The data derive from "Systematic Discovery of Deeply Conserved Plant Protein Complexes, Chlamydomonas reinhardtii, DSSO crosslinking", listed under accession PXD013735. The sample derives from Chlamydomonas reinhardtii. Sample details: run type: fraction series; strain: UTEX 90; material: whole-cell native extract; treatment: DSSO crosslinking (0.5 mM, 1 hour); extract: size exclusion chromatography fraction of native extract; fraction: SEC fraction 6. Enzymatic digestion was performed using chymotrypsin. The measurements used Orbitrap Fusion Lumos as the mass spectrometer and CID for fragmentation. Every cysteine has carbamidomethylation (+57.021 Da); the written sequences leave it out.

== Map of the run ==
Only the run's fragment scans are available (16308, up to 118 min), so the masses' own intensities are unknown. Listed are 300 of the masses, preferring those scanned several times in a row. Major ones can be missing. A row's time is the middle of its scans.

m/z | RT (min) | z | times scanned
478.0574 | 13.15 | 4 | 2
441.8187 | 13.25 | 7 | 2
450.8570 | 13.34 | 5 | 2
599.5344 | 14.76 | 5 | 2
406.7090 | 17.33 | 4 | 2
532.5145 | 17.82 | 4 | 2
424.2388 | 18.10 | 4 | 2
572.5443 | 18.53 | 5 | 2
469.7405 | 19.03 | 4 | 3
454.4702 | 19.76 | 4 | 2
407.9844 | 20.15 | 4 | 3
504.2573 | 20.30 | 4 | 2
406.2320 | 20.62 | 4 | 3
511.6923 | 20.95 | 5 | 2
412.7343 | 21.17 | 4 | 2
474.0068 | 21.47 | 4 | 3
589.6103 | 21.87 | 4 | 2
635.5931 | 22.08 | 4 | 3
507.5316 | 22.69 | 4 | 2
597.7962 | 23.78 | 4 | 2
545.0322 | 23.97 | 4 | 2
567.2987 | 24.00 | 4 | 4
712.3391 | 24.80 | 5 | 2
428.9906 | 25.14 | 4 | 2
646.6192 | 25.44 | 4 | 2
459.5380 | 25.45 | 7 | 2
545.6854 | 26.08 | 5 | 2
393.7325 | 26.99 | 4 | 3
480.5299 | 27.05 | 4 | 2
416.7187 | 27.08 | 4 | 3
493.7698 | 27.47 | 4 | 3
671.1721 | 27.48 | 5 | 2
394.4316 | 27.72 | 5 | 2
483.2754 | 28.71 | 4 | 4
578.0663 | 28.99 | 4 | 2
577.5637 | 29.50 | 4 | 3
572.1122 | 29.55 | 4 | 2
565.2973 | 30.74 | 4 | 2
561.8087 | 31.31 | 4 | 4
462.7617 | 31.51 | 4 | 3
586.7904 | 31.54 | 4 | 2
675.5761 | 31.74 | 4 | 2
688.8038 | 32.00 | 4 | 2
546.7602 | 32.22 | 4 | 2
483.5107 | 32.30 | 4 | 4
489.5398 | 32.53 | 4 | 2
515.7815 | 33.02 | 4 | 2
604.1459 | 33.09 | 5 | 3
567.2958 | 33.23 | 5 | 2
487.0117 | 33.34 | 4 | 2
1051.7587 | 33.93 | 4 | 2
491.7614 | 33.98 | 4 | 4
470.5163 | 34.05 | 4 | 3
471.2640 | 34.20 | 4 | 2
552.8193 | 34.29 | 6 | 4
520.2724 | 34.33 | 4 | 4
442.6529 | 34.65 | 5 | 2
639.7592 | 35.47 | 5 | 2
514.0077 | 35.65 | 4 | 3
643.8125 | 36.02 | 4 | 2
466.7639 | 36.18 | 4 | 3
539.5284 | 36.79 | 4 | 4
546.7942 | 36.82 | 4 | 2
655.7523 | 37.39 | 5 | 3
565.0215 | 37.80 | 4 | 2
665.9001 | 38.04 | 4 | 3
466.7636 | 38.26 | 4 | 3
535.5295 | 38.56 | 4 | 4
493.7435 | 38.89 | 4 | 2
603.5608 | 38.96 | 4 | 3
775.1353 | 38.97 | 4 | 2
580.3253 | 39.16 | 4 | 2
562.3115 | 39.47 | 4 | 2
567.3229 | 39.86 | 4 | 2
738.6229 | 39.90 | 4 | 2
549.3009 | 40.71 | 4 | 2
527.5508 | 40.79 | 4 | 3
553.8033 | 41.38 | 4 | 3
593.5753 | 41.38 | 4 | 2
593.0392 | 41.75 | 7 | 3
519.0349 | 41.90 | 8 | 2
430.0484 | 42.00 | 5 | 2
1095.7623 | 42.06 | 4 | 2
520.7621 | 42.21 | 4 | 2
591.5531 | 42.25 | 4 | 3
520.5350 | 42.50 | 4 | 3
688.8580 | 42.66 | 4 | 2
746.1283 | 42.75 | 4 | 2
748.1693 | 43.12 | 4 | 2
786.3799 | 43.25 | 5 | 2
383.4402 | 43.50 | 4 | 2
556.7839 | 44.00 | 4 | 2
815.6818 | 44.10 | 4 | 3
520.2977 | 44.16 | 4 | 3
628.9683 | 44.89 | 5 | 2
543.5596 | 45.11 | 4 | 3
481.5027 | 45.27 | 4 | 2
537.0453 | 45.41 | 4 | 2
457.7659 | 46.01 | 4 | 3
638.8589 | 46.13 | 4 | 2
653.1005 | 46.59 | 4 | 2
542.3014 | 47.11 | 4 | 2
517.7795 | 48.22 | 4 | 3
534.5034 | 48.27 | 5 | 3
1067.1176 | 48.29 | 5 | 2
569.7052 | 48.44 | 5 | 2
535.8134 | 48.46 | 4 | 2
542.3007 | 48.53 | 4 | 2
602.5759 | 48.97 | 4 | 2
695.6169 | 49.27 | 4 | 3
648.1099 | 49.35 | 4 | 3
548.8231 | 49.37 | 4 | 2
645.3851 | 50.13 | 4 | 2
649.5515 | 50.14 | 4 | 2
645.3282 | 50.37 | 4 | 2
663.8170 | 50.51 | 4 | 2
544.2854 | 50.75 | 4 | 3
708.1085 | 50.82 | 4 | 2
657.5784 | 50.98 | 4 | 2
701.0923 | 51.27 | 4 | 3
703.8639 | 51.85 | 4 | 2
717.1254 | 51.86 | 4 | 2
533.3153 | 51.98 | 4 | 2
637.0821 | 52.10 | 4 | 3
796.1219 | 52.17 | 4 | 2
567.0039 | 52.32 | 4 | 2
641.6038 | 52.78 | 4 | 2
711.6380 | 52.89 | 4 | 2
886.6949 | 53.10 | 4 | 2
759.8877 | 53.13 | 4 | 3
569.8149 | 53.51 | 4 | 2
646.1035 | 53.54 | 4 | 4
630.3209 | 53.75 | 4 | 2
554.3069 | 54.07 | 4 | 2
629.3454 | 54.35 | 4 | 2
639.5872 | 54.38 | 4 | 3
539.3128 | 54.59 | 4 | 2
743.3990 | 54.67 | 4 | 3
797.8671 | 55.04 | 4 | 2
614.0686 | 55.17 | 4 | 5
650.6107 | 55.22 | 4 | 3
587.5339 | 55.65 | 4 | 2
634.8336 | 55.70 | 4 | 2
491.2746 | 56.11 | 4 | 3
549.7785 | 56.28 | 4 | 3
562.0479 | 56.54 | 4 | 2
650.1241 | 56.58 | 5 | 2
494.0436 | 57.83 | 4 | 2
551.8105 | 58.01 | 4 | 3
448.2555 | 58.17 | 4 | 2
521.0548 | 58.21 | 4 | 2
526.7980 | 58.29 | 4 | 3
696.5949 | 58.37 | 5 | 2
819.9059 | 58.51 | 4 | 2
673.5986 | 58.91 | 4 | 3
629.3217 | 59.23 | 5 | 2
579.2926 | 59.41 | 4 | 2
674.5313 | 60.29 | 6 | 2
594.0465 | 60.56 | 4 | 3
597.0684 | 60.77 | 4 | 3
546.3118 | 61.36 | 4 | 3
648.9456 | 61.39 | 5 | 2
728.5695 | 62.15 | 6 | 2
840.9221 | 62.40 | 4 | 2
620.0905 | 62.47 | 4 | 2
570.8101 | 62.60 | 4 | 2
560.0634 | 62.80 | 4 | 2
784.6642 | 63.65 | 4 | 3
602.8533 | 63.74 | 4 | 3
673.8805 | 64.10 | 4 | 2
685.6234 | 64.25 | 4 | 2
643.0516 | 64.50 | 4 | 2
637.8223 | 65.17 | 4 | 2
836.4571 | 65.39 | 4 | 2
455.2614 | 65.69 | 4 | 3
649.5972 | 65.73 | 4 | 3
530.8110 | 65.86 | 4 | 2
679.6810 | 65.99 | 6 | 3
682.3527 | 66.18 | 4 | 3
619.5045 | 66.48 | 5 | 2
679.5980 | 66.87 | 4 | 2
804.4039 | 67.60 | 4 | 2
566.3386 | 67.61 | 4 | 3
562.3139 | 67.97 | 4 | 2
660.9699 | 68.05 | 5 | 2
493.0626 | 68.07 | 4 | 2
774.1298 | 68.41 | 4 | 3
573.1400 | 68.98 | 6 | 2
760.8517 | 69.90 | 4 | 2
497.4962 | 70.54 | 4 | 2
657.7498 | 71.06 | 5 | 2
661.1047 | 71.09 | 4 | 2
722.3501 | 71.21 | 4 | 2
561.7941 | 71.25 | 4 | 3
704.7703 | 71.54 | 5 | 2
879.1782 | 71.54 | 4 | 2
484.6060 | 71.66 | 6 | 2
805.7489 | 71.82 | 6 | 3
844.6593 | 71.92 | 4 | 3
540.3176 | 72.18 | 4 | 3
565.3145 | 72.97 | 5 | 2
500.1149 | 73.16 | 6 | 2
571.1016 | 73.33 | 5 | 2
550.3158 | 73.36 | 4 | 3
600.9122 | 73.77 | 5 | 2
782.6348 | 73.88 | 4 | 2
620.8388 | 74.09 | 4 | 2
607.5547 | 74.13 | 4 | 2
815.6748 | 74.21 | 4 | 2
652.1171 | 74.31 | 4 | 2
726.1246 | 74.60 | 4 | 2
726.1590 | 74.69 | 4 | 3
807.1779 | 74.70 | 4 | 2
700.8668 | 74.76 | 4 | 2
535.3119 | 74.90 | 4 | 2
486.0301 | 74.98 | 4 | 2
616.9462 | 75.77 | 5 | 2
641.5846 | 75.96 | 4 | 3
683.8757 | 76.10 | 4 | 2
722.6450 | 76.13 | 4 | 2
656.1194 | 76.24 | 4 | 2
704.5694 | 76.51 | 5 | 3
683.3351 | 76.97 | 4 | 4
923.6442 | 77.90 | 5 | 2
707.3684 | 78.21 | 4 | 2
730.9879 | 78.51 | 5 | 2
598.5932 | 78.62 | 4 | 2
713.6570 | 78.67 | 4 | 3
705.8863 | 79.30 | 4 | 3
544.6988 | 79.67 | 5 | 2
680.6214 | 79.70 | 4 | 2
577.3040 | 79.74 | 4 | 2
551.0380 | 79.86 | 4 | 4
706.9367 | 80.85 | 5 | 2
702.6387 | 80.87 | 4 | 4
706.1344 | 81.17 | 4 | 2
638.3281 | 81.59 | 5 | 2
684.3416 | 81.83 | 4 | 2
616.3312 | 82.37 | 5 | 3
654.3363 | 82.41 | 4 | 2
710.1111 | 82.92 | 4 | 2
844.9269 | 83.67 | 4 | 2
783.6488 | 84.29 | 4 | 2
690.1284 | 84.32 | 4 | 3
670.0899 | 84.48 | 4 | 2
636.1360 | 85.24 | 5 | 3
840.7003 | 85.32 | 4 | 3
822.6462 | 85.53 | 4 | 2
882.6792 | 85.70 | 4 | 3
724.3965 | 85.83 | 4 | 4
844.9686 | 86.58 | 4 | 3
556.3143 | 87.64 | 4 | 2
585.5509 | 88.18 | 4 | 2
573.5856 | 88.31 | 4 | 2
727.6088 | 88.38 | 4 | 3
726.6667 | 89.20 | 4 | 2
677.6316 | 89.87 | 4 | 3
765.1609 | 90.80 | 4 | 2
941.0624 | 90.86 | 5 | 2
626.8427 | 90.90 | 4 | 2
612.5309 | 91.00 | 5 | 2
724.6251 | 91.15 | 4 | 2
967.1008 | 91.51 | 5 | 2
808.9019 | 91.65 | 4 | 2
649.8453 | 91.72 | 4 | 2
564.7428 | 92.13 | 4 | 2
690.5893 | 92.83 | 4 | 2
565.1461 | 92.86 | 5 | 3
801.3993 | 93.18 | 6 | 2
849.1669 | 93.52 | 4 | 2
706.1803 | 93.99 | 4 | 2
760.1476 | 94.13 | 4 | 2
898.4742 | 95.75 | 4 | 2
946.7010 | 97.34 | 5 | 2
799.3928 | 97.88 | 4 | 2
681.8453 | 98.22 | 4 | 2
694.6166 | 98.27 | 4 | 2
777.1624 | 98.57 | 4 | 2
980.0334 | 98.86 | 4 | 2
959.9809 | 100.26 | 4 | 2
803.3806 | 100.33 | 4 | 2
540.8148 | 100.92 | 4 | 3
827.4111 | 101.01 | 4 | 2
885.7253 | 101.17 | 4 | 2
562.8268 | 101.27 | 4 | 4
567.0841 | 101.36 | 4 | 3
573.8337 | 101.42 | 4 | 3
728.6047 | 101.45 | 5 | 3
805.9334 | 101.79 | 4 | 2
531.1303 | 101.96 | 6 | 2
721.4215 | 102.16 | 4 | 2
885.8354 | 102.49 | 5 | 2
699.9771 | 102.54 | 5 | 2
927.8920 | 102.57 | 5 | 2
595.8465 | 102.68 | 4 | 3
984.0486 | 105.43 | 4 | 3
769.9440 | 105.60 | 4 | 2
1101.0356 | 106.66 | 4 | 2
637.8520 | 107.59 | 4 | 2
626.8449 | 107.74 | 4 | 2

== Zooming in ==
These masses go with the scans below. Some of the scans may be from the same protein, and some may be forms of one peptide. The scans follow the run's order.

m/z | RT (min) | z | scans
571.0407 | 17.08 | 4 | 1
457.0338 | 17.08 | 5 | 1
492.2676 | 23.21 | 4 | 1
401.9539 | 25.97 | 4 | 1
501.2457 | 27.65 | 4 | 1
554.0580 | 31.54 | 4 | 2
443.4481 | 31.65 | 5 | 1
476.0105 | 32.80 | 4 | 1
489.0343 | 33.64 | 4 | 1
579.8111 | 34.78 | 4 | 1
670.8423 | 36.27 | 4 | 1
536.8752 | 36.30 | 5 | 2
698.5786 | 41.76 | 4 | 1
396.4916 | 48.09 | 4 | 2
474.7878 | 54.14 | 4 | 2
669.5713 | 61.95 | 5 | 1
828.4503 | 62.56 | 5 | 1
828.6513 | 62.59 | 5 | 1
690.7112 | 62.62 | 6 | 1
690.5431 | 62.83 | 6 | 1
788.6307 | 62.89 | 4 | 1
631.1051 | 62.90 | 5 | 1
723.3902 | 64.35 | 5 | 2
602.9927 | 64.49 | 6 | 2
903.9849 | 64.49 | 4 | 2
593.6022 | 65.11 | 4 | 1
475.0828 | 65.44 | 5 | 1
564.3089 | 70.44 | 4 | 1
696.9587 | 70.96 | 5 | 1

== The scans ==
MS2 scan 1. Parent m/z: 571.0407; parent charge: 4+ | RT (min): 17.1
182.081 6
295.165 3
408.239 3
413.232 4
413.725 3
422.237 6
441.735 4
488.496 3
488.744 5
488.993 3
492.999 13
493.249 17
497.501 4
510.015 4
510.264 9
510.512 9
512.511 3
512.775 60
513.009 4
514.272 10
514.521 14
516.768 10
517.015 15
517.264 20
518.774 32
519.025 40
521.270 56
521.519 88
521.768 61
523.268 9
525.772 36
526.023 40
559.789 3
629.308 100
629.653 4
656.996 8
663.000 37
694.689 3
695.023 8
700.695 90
Labelled peaks:
629.31  b12++
700.70  b20+++
512.78  y9++
663.00  b19+++
523.27  b10++
182.08  y1
441.74  b9++
295.17  y2
ID: GGNRGRGQVYPDGKKSNNTIY
Posterior probability: 90%

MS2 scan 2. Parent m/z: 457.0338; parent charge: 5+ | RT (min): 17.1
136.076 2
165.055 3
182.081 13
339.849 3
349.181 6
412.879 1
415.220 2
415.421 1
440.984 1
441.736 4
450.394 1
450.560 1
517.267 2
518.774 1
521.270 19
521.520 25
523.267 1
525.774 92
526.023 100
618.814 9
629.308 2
The same neutral mass as scan 1, at another charge and at about the same time. The peaks in common include that scan's b9++, b10++, b12++ and y1.
Labelled peaks:
182.08  y1
618.81  y11++
349.18  b10+++
441.74  b9++
136.08  Imm-Y
629.31  b12++
412.88  y11+++
523.27  b10++
ID: GGNRGRGQVYPDGKKSNNTIY
Posterior probability: 60%
Other candidates: anything else, 40%

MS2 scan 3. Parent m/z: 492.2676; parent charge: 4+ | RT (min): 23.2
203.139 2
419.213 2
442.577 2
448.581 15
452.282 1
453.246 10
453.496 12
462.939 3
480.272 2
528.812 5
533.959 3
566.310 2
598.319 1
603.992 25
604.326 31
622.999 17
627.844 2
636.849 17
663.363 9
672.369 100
Labelled peaks:
604.33  y15+++ iso1
603.99  y15+++
623.00  y16+++
453.50  y15++++ iso1
453.25  y15++++
533.96  y13+++
566.31  y14+++
ID: VGP[+15.9949]PHGIQVERDKLNKY
Posterior probability: 15%
Other candidates: VGPP[+15.9949]HGIQVERDKLNKY, 15%; VGPPH[+15.9949]GIQVERDKLNKY, 5%; anything else, 65%
The doubt is over which residue is modified.

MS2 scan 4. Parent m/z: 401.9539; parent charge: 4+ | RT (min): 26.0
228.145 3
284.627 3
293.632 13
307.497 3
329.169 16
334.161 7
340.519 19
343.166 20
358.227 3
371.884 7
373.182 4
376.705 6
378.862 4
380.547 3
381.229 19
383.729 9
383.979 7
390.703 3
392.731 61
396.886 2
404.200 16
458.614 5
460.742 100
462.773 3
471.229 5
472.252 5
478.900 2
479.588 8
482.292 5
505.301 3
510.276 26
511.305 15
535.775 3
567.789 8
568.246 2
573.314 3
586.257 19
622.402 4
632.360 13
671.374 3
Labelled peaks:
460.74  y7++
510.28  y8++
343.17  b7++
586.26  b6
340.52  y8+++
404.20  y6++
293.63  b6++
567.79  y9++
334.16  b7-H2O++
471.23  b5
378.86  y9+++
390.70  b8-H2O++
307.50  y7+++
228.15  b2
284.63  b6-H2O++
568.25  b6-H2O
ID: AREGGDVIRSACKW
Posterior probability: 90%

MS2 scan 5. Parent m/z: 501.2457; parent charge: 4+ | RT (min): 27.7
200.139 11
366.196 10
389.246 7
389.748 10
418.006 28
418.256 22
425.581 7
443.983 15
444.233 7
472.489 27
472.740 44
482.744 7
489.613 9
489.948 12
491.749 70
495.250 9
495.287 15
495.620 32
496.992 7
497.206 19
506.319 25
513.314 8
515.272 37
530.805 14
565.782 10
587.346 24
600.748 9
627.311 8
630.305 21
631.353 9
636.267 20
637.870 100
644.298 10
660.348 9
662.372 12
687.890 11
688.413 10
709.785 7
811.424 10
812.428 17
Labelled peaks:
472.74  y16++++ iso1
515.27  y4
472.49  y16++++
630.31  y11++
565.78  y10++
644.30  b5
496.99  precursor-NH3++++
ID: DDREKVEDEAATKPRGW
Posterior probability: 90%

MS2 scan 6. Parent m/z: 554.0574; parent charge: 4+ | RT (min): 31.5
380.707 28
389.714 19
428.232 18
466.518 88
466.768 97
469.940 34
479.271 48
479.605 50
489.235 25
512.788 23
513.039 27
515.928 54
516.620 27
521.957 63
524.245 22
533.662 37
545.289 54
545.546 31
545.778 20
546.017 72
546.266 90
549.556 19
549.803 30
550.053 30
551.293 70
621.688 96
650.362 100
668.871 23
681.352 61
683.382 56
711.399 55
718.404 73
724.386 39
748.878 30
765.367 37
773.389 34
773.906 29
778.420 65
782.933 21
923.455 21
Labelled peaks:
650.36  y6
718.40  b13++
551.29  y5
778.42  y7
521.96  b14+++
683.38  b19+++
545.29  y14+++
479.61  b13+++ iso1
479.27  b13+++
550.05  precursor-NH3++++ iso1
549.80  precursor-NH3++++
380.71  y7-H2O++
668.87  b12++
549.56  precursor-H2O++++
389.71  y7++
ID: GVRAVPIRKDDEVQVTRGAF
Posterior probability: 90%

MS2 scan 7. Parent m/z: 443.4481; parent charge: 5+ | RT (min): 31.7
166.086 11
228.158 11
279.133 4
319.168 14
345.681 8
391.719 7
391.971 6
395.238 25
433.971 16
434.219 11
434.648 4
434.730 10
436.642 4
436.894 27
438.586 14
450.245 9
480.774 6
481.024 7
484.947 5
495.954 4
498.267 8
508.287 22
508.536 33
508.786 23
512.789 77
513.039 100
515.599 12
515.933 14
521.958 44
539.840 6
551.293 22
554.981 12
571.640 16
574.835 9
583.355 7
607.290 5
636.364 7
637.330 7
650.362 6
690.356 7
The same neutral mass as scan 6, in a different charge state and at about the same time. Recurring here: scan 6's b14+++, y5 and y6.
Labelled peaks:
521.96  b14+++
551.29  y5
554.98  b15+++
166.09  y1
450.25  y4
650.36  y6
ID: GVRAVPIRKDDEVQVTRGAF
Posterior probability: 60%
Other candidates: anything else, 40%

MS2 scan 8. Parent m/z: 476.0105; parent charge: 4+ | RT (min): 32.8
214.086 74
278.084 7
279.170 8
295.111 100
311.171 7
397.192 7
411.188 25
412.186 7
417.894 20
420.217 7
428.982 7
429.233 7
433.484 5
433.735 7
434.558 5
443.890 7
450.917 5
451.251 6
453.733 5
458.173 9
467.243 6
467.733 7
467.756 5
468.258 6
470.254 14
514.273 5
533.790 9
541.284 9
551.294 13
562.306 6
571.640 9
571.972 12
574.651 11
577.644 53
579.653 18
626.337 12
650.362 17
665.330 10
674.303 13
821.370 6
Relative to scan 6, this peptide measures about 312.19 Da lighter. Recurring here: scan 6's y5 and y6. Shifted by that mass, divided by the ion's charge: that scan's b13++ to 562.31 (b10++ here), b14+++ to 417.89 (b11+++ here).
Labelled peaks:
577.64  y15+++
417.89  b11+++
650.36  y6
551.29  y5
626.34  b11++
433.74  y15++++ iso1
451.25  b12+++ iso1
562.31  b10++
450.92  b12+++
433.48  y15++++
ID: AVPIRKDDEVQVTRGAF
Posterior probability: 90%

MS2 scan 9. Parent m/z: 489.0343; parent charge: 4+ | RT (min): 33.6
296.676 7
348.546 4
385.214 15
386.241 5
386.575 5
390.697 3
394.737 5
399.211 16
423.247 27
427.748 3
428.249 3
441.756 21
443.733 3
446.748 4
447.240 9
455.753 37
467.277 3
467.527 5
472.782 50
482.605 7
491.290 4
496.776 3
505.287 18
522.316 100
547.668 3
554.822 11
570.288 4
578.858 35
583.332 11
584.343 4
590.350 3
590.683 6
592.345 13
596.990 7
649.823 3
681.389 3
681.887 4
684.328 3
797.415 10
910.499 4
Labelled peaks:
522.32  y10++
472.78  y9++
455.75  b8++
578.86  y11++
423.25  y8++
505.29  b9++
399.21  b7++
592.35  y5
554.82  b10++
583.33  b11++
797.42  b7
447.24  b8-NH3++
296.68  y5++
590.68  y16+++ iso1
467.53  y17++++ iso1
394.74  y7++
386.58  y11+++ iso1
386.24  y11+++
348.55  y10+++
910.50  b8
681.89  b13++ iso1
570.29  b5
446.75  b8-H2O++
390.70  b7-NH3++
467.28  y17++++
496.78  b9-NH3++
590.35  y16+++
681.39  b13++
684.33  b6
ID: SPEQKNILVVGPVPGKKY
Posterior probability: 99%

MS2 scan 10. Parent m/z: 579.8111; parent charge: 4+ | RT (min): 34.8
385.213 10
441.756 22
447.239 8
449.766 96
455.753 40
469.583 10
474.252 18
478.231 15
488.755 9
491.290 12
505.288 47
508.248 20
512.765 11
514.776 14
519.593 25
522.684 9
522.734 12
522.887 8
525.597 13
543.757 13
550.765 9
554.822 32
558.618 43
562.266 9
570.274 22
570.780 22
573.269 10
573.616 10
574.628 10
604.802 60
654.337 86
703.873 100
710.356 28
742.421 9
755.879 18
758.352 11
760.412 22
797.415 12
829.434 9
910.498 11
Relative to scan 9, the neutral mass is about 363.11 Da heavier. The peaks in common include scan 9's b7, b8, b8++, b9++ and b10++. Moved by the same mass, divided by the ion's charge: scan 9's y5++ to 478.23 (y8++ here), y8++ to 604.80 (y11++ here), y9++ to 654.34 (y12++ here), y10++ to 703.87 (y13++ here), y10+++ to 469.58 (y13+++ here).
Labelled peaks:
703.87  y13++
654.34  y12++
604.80  y11++
505.29  b9++
455.75  b8++
554.82  b10++
760.41  y14++
478.23  y8++
797.42  b7
910.50  b8
469.58  y13+++
447.24  b8-NH3++
ID: SPEQKNILVVGPVPGKKYSEM[+15.9949]
Posterior probability: 65%
Other candidates: SPEQKNILVVGPVP[+15.9949]GKKYSEM, 25%
The doubt is over which residue is modified.

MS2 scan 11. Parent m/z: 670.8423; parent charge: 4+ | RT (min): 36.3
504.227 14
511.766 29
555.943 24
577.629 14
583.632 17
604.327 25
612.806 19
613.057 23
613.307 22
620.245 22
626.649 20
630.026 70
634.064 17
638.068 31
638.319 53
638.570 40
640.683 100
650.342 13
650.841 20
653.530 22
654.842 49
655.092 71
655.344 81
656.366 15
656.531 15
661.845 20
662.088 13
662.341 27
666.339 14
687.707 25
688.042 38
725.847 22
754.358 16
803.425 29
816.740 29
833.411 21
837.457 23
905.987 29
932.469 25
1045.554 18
Labelled peaks:
655.34  precursor-CH4SO++++ iso2
655.09  precursor-CH4SO++++ iso1
654.84  precursor-CH4SO++++
688.04  y19+++ iso1
803.43  y7
905.99  y17++
816.74  b23+++
932.47  y8
687.71  y19+++
604.33  y17+++
837.46  y16++
620.25  b6
725.85  b14++
626.65  b18+++
1045.55  y9
583.63  b17+++
754.36  b15++
656.37  y12-H2O++
666.34  precursor-H2O++++
504.23  b9++
ID: RM[+15.9949]SGGDHLHSGTVVGKLEGEREVTL
Posterior probability: 90%

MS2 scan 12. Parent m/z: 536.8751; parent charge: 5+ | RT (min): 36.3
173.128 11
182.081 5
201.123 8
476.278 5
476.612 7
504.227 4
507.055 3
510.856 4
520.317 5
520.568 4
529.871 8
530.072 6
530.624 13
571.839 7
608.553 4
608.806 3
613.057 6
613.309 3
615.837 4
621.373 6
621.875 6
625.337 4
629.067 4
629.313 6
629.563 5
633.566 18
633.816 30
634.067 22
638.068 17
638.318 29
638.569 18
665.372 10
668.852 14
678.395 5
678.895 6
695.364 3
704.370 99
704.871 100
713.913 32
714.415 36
Labelled peaks:
665.37  y12++
615.84  y11++
504.23  b9++
ID: RM[+15.9949]SGGDHLHSGTVVGKLEGEREVTL
Posterior probability: 60%
Other candidates: anything else, 40%

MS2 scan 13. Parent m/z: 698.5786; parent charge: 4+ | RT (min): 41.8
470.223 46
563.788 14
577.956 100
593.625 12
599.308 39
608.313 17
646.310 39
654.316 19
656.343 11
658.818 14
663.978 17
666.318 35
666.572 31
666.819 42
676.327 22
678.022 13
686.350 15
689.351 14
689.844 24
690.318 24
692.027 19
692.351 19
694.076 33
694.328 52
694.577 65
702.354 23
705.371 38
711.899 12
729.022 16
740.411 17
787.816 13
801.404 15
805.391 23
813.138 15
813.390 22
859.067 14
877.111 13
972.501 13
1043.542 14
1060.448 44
Labelled peaks:
577.96  y16+++
694.58  precursor-NH3++++ iso1
694.33  precursor-NH3++++
1060.45  b9
666.82  y24++++ iso2
705.37  y6
666.32  y24++++
694.08  precursor-H2O++++
666.57  y24++++ iso1
702.35  y13++
ID: EACTQARNEGRDLAREGGDVIRSAC
Posterior probability: 60%
Other candidates: anything else, 40%

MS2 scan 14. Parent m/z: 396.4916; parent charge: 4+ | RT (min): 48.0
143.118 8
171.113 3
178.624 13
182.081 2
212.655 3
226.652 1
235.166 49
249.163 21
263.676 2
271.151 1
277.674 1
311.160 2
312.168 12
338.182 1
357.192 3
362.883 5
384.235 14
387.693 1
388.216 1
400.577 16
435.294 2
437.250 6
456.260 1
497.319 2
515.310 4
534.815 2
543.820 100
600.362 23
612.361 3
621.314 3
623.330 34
Labelled peaks:
543.82  y10++
600.36  y11++
249.16  b5++
400.58  y11+++
384.24  b4
362.88  y10+++
515.31  y9++
171.11  y2-H2O
497.32  b5
534.82  y10-H2O++
435.29  y8++
277.67  b6++
271.15  b3
ID: GRGLLGCTIKPKLGL
Posterior probability: 90%

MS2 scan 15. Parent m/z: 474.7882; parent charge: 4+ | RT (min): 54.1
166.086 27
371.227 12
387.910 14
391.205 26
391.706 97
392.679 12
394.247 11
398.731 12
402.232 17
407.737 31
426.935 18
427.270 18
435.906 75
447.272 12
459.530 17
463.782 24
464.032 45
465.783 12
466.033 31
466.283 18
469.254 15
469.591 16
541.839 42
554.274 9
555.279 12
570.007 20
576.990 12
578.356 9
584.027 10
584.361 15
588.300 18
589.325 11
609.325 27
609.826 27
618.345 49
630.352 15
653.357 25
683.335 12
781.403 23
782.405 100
Labelled peaks: none made
ID: not identified

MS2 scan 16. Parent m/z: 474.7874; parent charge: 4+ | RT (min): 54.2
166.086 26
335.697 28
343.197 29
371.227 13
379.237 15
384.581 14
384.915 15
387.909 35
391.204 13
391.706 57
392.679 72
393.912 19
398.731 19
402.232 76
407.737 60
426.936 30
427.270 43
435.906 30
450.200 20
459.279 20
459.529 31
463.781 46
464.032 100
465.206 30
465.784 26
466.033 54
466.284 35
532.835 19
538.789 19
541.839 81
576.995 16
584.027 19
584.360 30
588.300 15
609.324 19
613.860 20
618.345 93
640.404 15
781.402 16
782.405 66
Labelled peaks:
618.35  y5
541.84  b9++
407.74  y7++
427.27  b11+++ iso1
584.36  b15+++ iso1
426.94  b11+++
584.03  b15+++
532.84  b9-H2O++
393.91  b10+++
398.73  y7-H2O++
371.23  int(KIE)
ID: LPKLRYLPTPVTKIEQ
Posterior probability: 35%
Other candidates: anything else, 65%

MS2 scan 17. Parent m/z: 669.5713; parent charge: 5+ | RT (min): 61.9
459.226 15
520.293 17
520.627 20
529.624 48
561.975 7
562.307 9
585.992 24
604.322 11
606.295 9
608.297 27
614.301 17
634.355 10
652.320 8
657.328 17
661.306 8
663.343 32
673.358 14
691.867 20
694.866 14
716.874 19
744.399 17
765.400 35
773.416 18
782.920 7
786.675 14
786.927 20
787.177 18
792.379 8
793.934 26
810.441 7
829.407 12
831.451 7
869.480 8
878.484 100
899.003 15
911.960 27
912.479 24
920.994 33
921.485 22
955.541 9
Labelled peaks:
878.48  y16++
529.62  b15+++
793.93  b15++
585.99  y16+++
716.87  y13++
773.42  y14++
744.40  b14++
899.00  b17++
694.87  b13++
673.36  y12++
955.54  b18++
562.31  b16+++ iso1
869.48  y16-H2O++
561.98  b16+++
ID: VVGPVPGKKYSEM[+15.9949]VVPILSPDPAKNKNVSYL as its M+2 isotope
Posterior probability: 55%
Other candidates: anything else, 45%

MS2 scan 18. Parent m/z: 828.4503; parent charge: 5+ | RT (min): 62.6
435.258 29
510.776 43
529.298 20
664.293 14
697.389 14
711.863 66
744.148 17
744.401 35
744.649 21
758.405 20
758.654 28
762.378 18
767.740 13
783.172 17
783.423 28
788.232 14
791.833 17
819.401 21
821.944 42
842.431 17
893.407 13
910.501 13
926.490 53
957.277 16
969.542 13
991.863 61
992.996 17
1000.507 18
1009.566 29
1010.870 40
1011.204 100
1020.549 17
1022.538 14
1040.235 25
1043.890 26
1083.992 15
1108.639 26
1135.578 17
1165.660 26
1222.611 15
Labelled peaks:
1011.20  y28+++ iso1
991.86  y27+++
926.49  y25+++
510.78  y9++
821.94  y15++
1010.87  y28+++
1009.57  b9
1108.64  b10
1043.89  y29+++
1165.66  b11
1040.24  b29+++
1020.55  y9
1135.58  y10
969.54  b27+++
910.50  b8
ID: SPEQKNILVVGPVPGKKYSEM[+15.9949]VVPILSPDPAKNKNVSY
Posterior probability: 60%
Other candidates: anything else, 40%

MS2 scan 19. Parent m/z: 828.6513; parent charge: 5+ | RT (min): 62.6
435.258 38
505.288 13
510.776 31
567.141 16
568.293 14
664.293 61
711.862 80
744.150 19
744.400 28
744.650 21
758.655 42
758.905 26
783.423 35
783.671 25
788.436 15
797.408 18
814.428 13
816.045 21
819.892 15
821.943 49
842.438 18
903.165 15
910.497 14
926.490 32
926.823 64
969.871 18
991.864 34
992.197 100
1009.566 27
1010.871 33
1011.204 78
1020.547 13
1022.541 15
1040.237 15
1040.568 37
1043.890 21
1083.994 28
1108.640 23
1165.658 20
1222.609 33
Labelled peaks:
992.20  y27+++ iso1
1011.20  y28+++ iso1
926.82  y25+++ iso1
821.94  y15++
1040.57  b29+++ iso1
991.86  y27+++
1010.87  y28+++
926.49  y25+++
510.78  y9++
1009.57  b9
1108.64  b10
1043.89  y29+++
1165.66  b11
797.41  b7
1040.24  b29+++
568.29  y10++
910.50  b8
1020.55  y9
505.29  b9++
ID: SPEQKNILVVGPVPGKKYSEM[+15.9949]VVPILSPDPAKNKNVSY as its M+1 isotope
Posterior probability: 55%
Other candidates: anything else, 45%

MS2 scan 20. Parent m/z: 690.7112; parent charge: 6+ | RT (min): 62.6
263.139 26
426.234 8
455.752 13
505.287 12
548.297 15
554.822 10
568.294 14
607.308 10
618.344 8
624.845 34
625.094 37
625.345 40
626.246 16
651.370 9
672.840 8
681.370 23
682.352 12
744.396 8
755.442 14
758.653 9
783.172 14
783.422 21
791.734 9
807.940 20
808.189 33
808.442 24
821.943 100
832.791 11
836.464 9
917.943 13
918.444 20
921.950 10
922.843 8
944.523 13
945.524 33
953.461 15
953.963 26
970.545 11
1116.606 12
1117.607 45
Labelled peaks:
821.94  y15++
548.30  y15+++
568.29  y10++
455.75  b8++
505.29  b9++
832.79  b23+++
554.82  b10++
ID: SPEQKNILVVGPVPGKKYSEM[+15.9949]VVPILSPDPAKNKNVSY as its M+1 isotope
Posterior probability: 35%
Other candidates: anything else, 65%

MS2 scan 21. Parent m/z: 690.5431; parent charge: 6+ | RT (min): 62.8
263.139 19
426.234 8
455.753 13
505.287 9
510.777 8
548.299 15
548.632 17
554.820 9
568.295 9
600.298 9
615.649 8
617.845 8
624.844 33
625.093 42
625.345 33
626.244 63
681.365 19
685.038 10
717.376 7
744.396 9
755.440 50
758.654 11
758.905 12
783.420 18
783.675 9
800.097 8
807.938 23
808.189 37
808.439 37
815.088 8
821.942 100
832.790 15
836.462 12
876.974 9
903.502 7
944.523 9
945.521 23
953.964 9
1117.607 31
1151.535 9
Relative to scan 9, this peptide measures about 2185.11 Da heavier. The peaks in common include that scan's b8++, b9++ and b10++.
Labelled peaks:
821.94  y15++
548.63  y15+++ iso1
832.79  b23+++
548.30  y15+++
455.75  b8++
568.30  y10++
505.29  b9++
554.82  b10++
510.78  y9++
ID: SPEQKNILVVGPVPGKKYSEM[+15.9949]VVPILSPDPAKNKNVSY
Posterior probability: 60%
Other candidates: anything else, 40%

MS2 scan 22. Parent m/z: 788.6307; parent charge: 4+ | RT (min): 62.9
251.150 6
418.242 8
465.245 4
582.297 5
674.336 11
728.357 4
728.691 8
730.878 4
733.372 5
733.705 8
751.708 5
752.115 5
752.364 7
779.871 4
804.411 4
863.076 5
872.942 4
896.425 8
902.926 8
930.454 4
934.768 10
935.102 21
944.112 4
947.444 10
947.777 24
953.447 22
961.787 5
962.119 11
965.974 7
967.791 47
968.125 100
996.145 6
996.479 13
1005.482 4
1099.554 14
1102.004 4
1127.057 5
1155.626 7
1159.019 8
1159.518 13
Labelled peaks:
968.13  y26+++ iso1
967.79  y26+++
953.45  b26+++
935.10  y25+++ iso1
1099.55  y20++
996.48  b27+++ iso1
1159.52  b21++ iso1
674.34  y12++
934.77  y25+++
1159.02  b21++
733.71  y20+++ iso1
896.43  y24+++
902.93  b16++
418.24  y7++
965.97  y17++
251.15  b2
996.15  b27+++
582.30  y15+++
733.37  y20+++
930.45  y16++
872.94  y15++
730.88  y13++
465.25  b4
804.41  y14++
1005.48  y27+++
ID: HIVDTNCNPGLADHFIPANDDARNSIKF
Posterior probability: 99%

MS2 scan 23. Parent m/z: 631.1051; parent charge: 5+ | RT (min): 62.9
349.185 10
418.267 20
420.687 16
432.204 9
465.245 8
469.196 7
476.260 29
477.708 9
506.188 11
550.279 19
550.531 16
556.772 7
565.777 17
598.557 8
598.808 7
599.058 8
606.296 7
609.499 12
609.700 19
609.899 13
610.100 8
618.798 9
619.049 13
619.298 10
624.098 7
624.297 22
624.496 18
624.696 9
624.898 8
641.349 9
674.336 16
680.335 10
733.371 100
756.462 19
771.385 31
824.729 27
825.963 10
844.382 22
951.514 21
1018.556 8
Same neutral mass as scan 22, at another charge and at about the same time. The peaks in common include that scan's b4, y12++ and y20+++.
Labelled peaks:
733.37  y20+++
771.39  y21+++
824.73  y22+++
420.69  b7++
674.34  y12++
680.34  b6
477.71  b8++
465.25  b4
469.20  b8-NH3++
ID: HIVDTNCNPGLADHFIPANDDARNSIKF
Posterior probability: 60%
Other candidates: anything else, 40%

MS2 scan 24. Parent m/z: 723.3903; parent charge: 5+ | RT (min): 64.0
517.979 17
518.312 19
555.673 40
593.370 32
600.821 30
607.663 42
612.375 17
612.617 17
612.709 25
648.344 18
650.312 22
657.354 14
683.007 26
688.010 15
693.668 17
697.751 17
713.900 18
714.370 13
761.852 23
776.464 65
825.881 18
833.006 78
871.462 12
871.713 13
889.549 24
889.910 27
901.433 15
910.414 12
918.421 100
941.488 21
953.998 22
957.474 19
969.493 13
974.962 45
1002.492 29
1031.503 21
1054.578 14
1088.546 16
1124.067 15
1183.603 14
Labelled peaks:
918.42  y15++
833.01  b15++
776.46  b14++
974.96  y16++
555.67  b15+++
593.37  b16+++
889.91  y14++
612.71  b17+++ iso1
889.55  b16++
761.85  y12++
650.31  y16+++
1031.50  y17++
518.31  b14+++ iso1
825.88  y13++
517.98  b14+++
612.38  b17+++
697.75  b19+++
612.62  y15+++
688.01  y17+++
ID: TKIKEKQIANNVAIIIGQQEEM[+15.9949]NAVRECQKL
Posterior probability: 60%
Other candidates: anything else, 40%

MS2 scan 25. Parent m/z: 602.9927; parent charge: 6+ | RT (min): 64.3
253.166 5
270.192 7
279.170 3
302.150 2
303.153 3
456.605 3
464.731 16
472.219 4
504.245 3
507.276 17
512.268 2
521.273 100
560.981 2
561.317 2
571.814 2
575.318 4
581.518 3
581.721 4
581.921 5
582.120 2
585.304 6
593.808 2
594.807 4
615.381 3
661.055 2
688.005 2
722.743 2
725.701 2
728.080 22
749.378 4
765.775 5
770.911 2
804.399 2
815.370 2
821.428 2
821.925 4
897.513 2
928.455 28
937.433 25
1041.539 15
Labelled peaks:
749.38  y19+++
456.61  b12+++
688.01  y17+++
725.70  y18+++
ID: TKIKEKQIANNVAIIIGQQEEM[+15.9949]NAVRECQKL
Posterior probability: 25%
Other candidates: anything else, 75%

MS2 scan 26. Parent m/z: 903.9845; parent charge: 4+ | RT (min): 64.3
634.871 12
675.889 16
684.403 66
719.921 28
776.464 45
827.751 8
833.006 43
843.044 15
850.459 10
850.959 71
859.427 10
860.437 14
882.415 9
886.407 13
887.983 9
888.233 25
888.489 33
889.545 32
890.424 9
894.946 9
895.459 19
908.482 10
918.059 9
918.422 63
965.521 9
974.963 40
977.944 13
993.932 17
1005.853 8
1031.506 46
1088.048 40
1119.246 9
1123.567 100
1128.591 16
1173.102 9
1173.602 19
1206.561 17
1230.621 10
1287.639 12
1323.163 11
Labelled peaks:
1123.57  y19++
684.40  b12++
918.42  y15++
1031.51  y17++
776.46  b14++
833.01  b15++
974.96  y16++
1088.05  y18++
888.49  precursor-CH4SO++++ iso2
889.55  b16++
719.92  b13++
888.23  precursor-CH4SO++++ iso1
1173.60  y20++ iso1
675.89  b12-NH3++
1128.59  y29+++
634.87  b11++
918.06  b17++
1173.10  y20++
887.98  precursor-CH4SO++++
ID: TKIKEKQIANNVAIIIGQQEEM[+15.9949]NAVRECQKL
Posterior probability: 90%

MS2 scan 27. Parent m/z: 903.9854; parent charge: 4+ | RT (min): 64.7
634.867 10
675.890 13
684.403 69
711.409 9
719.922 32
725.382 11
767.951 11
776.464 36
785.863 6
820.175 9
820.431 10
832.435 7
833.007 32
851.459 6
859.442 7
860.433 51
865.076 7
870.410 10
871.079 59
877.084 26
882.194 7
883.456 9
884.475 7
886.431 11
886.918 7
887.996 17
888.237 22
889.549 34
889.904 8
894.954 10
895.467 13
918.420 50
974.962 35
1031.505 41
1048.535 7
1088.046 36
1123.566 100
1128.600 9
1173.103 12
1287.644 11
The same precursor as scan 26 and at about the same time. Recurring here: that scan's b16++, y15++, y16++, y17++, y18++, y19++, y20++ and y29+++.
Labelled peaks:
1123.57  y19++
684.40  b12++
918.42  y15++
1031.51  y17++
776.46  b14++
1088.05  y18++
974.96  y16++
889.55  b16++
833.01  b15++
719.92  b13++
675.89  b12-NH3++
1173.10  y20++
767.95  b14-NH3++
634.87  b11++
1128.60  y29+++
711.41  b13-NH3++
889.90  y14++
ID: TKIKEKQIANNVAIIIGQQEEM[+15.9949]NAVRECQKL
Posterior probability: 90%

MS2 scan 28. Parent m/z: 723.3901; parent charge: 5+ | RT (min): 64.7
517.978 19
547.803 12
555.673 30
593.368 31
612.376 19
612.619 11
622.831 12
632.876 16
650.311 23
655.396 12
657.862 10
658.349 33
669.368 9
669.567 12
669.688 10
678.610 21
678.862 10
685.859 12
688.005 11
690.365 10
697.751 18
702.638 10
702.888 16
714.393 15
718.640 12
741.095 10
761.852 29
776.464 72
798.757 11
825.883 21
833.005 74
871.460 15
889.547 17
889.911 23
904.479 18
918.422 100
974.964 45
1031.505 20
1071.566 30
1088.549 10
Same neutral mass as scan 27, in a different charge state and at about the same time. Recurring here: scan 27's b14++, b15++, b16++, y14++, y15++, y16++ and y17++.
Labelled peaks:
918.42  y15++
833.01  b15++
776.46  b14++
974.96  y16++
593.37  b16+++
555.67  b15+++
761.85  y12++
650.31  y16+++
889.91  y14++
825.88  y13++
1031.51  y17++
517.98  b14+++
612.38  b17+++
697.75  b19+++
889.55  b16++
688.01  y17+++
612.62  y15+++
ID: TKIKEKQIANNVAIIIGQQEEM[+15.9949]NAVRECQKL
Posterior probability: 60%
Other candidates: anything else, 40%

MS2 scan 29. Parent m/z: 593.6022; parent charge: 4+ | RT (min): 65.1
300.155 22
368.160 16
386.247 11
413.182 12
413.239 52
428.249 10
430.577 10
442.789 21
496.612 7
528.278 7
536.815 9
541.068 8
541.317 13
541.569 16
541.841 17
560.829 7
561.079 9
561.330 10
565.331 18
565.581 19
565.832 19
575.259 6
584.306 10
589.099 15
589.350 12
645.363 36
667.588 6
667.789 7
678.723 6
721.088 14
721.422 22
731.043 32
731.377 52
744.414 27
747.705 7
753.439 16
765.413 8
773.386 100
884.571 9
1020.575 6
Labelled peaks:
645.36  y11++
744.41  y13++
721.42  y18+++ iso1
442.79  b7++
565.83  y19++++ iso2
565.58  y19++++ iso1
565.33  y19++++
541.84  b9++
541.57  y18++++ iso2
753.44  y19+++
589.10  precursor-H2O++++
721.09  y18+++
541.32  y18++++ iso1
589.35  precursor-NH3++++
386.25  b6++
430.58  y11+++
884.57  b7
541.07  y18++++
496.61  y13+++
ID: LPKLRYLPTPVTKIEQTARF
Posterior probability: 90%

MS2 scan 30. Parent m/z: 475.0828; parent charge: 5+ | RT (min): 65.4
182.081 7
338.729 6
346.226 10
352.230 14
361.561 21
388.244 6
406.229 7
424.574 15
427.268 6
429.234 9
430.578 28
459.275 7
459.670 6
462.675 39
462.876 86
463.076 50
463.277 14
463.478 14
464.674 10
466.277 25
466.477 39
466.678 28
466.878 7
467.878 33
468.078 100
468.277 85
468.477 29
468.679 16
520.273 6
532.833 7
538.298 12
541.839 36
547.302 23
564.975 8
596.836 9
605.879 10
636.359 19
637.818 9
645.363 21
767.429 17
Same neutral mass as scan 29, in a different charge state and at about the same time. Recurring here: scan 29's b9++, y11++ and y11+++.
Labelled peaks:
541.84  b9++
430.58  y11+++
547.30  y9++
361.56  b9+++
645.36  y11++
636.36  y11-H2O++
538.30  y9-H2O++
596.84  y10++
532.83  b9-H2O++
ID: LPKLRYLPTPVTKIEQTARF
Posterior probability: 60%
Other candidates: anything else, 40%

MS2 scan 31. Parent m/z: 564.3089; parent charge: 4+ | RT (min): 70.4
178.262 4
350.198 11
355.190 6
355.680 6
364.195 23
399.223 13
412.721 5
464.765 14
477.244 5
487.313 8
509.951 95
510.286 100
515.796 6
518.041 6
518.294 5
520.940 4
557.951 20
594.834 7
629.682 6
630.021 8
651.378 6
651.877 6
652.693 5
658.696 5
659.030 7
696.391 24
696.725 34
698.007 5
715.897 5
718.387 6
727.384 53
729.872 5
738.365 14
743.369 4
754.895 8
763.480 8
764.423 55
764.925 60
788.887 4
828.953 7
Labelled peaks:
510.29  y14+++ iso1
509.95  y14+++
764.93  y14++ iso1
764.42  y14++
727.38  b8
364.20  b8++
594.83  y11++
355.19  b8-H2O++
355.68  b8-NH3++
651.88  y12++ iso1
651.38  y12++
477.24  b10++
715.90  y13++
412.72  b9++
ID: AGNRVTGAPELDAALADKIKPF
Posterior probability: 60%
Other candidates: anything else, 40%

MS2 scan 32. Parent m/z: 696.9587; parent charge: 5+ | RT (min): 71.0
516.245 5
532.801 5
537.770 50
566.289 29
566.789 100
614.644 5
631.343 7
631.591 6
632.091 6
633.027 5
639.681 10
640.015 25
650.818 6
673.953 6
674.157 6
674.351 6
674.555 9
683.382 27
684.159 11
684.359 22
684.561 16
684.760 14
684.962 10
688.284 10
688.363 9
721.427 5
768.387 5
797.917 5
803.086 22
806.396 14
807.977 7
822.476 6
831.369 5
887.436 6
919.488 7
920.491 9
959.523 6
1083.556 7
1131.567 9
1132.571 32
Labelled peaks:
537.77  b9++
684.36  precursor-CH4SO^5 iso1
803.09  y21+++
684.56  precursor-CH4SO^5 iso2
806.40  b21+++
684.76  precursor-CH4SO^5 iso3
684.16  precursor-CH4SO^5
673.95  y29^5
674.16  y29^5 iso1
650.82  b11++
822.48  y7
532.80  y9++
614.64  b16+++
797.92  b14-H2O++
721.43  y6
ID: DGRTIRYPDPEIKANDSIM[+15.9949]LDIETGKIKEF
Posterior probability: 60%
Other candidates: anything else, 40%

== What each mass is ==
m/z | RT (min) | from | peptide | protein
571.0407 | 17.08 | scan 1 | GGNRGRGQVYPDGKKSNNTIY | petA
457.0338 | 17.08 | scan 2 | GGNRGRGQVYPDGKKSNNTIY (uncertain) | petA, if the peptide is right
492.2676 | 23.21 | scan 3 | VGP[+15.9949]PHGIQVERDKLNKY (only a guess) | rbcL, if the peptide is right
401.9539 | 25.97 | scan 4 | AREGGDVIRSACKW | rbcL
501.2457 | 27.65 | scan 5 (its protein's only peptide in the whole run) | DDREKVEDEAATKPRGW | Calnexin (A0A2K3DLR9) (rests on one peptide)
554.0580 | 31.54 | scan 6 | GVRAVPIRKDDEVQVTRGAF | Uncharacterized protein (A8HMG7)
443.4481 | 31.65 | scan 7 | GVRAVPIRKDDEVQVTRGAF (uncertain) | Uncharacterized protein (A8HMG7), if the peptide is right
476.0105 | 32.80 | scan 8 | AVPIRKDDEVQVTRGAF | Uncharacterized protein (A8HMG7)
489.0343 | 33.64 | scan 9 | SPEQKNILVVGPVPGKKY | petA
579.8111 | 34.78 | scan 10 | SPEQKNILVVGPVPGKKYSEM[+15.9949] (site uncertain) | petA
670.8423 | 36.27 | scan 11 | RM[+15.9949]SGGDHLHSGTVVGKLEGEREVTL | rbcL
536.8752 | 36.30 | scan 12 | RM[+15.9949]SGGDHLHSGTVVGKLEGEREVTL (uncertain) | rbcL, if the peptide is right
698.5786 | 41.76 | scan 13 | EACTQARNEGRDLAREGGDVIRSAC (uncertain) | rbcL, if the peptide is right
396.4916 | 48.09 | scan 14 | GRGLLGCTIKPKLGL | rbcL
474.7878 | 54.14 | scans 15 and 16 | LPKLRYLPTPVTKIEQ (only a guess) | rps2, if the peptide is right
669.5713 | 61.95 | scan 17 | VVGPVPGKKYSEM[+15.9949]VVPILSPDPAKNKNVSYL as its M+2 isotope (uncertain) | petA, if the peptide is right
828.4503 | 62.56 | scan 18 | SPEQKNILVVGPVPGKKYSEM[+15.9949]VVPILSPDPAKNKNVSY (uncertain) | petA, if the peptide is right
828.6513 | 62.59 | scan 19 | SPEQKNILVVGPVPGKKYSEM[+15.9949]VVPILSPDPAKNKNVSY as its M+1 isotope (uncertain) | petA, if the peptide is right
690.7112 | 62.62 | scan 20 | SPEQKNILVVGPVPGKKYSEM[+15.9949]VVPILSPDPAKNKNVSY as its M+1 isotope (only a guess) | petA, if the peptide is right
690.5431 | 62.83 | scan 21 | SPEQKNILVVGPVPGKKYSEM[+15.9949]VVPILSPDPAKNKNVSY (uncertain) | petA, if the peptide is right
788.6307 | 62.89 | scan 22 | HIVDTNCNPGLADHFIPANDDARNSIKF | rps2
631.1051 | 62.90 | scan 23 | HIVDTNCNPGLADHFIPANDDARNSIKF (uncertain) | rps2, if the peptide is right
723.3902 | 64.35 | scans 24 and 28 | TKIKEKQIANNVAIIIGQQEEM[+15.9949]NAVRECQKL (uncertain) | rps2, if the peptide is right
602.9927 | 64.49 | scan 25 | TKIKEKQIANNVAIIIGQQEEM[+15.9949]NAVRECQKL (only a guess) | rps2, if the peptide is right
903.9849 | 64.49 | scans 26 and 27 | TKIKEKQIANNVAIIIGQQEEM[+15.9949]NAVRECQKL | rps2
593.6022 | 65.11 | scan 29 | LPKLRYLPTPVTKIEQTARF | rps2
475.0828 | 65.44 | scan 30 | LPKLRYLPTPVTKIEQTARF (uncertain) | rps2, if the peptide is right
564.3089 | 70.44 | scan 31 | AGNRVTGAPELDAALADKIKPF (uncertain) | NADH:ubiquinone reductase (non-electrogenic) (A0A2K3CNE3), if the peptide is right
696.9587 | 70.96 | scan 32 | DGRTIRYPDPEIKANDSIM[+15.9949]LDIETGKIKEF (uncertain) | 40S ribosomal protein S4 (A8IMP6), if the peptide is right

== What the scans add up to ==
- Scans 1, 9 and 10: 3 peptides of Cytochrome f (petA, P23577). These scans cover residues 137-157 and 182-202 of its 317 residues. Scans 2, 17, 18, 19, 20 and 21 may belong here too.
- Scans 4, 11 and 14: 3 peptides of Ribulose bisphosphate carboxylase large chain (rbcL, P00877). These scans cover residues 166-180, 319-343 and 438-451 of its 475 residues. Scans 3, 12 and 13 may belong here too.
- Scans 6 and 8: 2 peptides of Uncharacterized protein (CHLRE_01g040000v5, A8HMG7). These scans cover residues 43-62 of its 145 residues. Scan 7 may belong here too.
- Scans 22, 26, 27 and 29: 3 peptides of Small ribosomal subunit protein uS2c (rps2, A0A218N8X3). These scans cover residues 751-770, 821-851 and 857-884 of its 910 residues. Scans 16, 23, 24, 25, 28 and 30 may belong here too.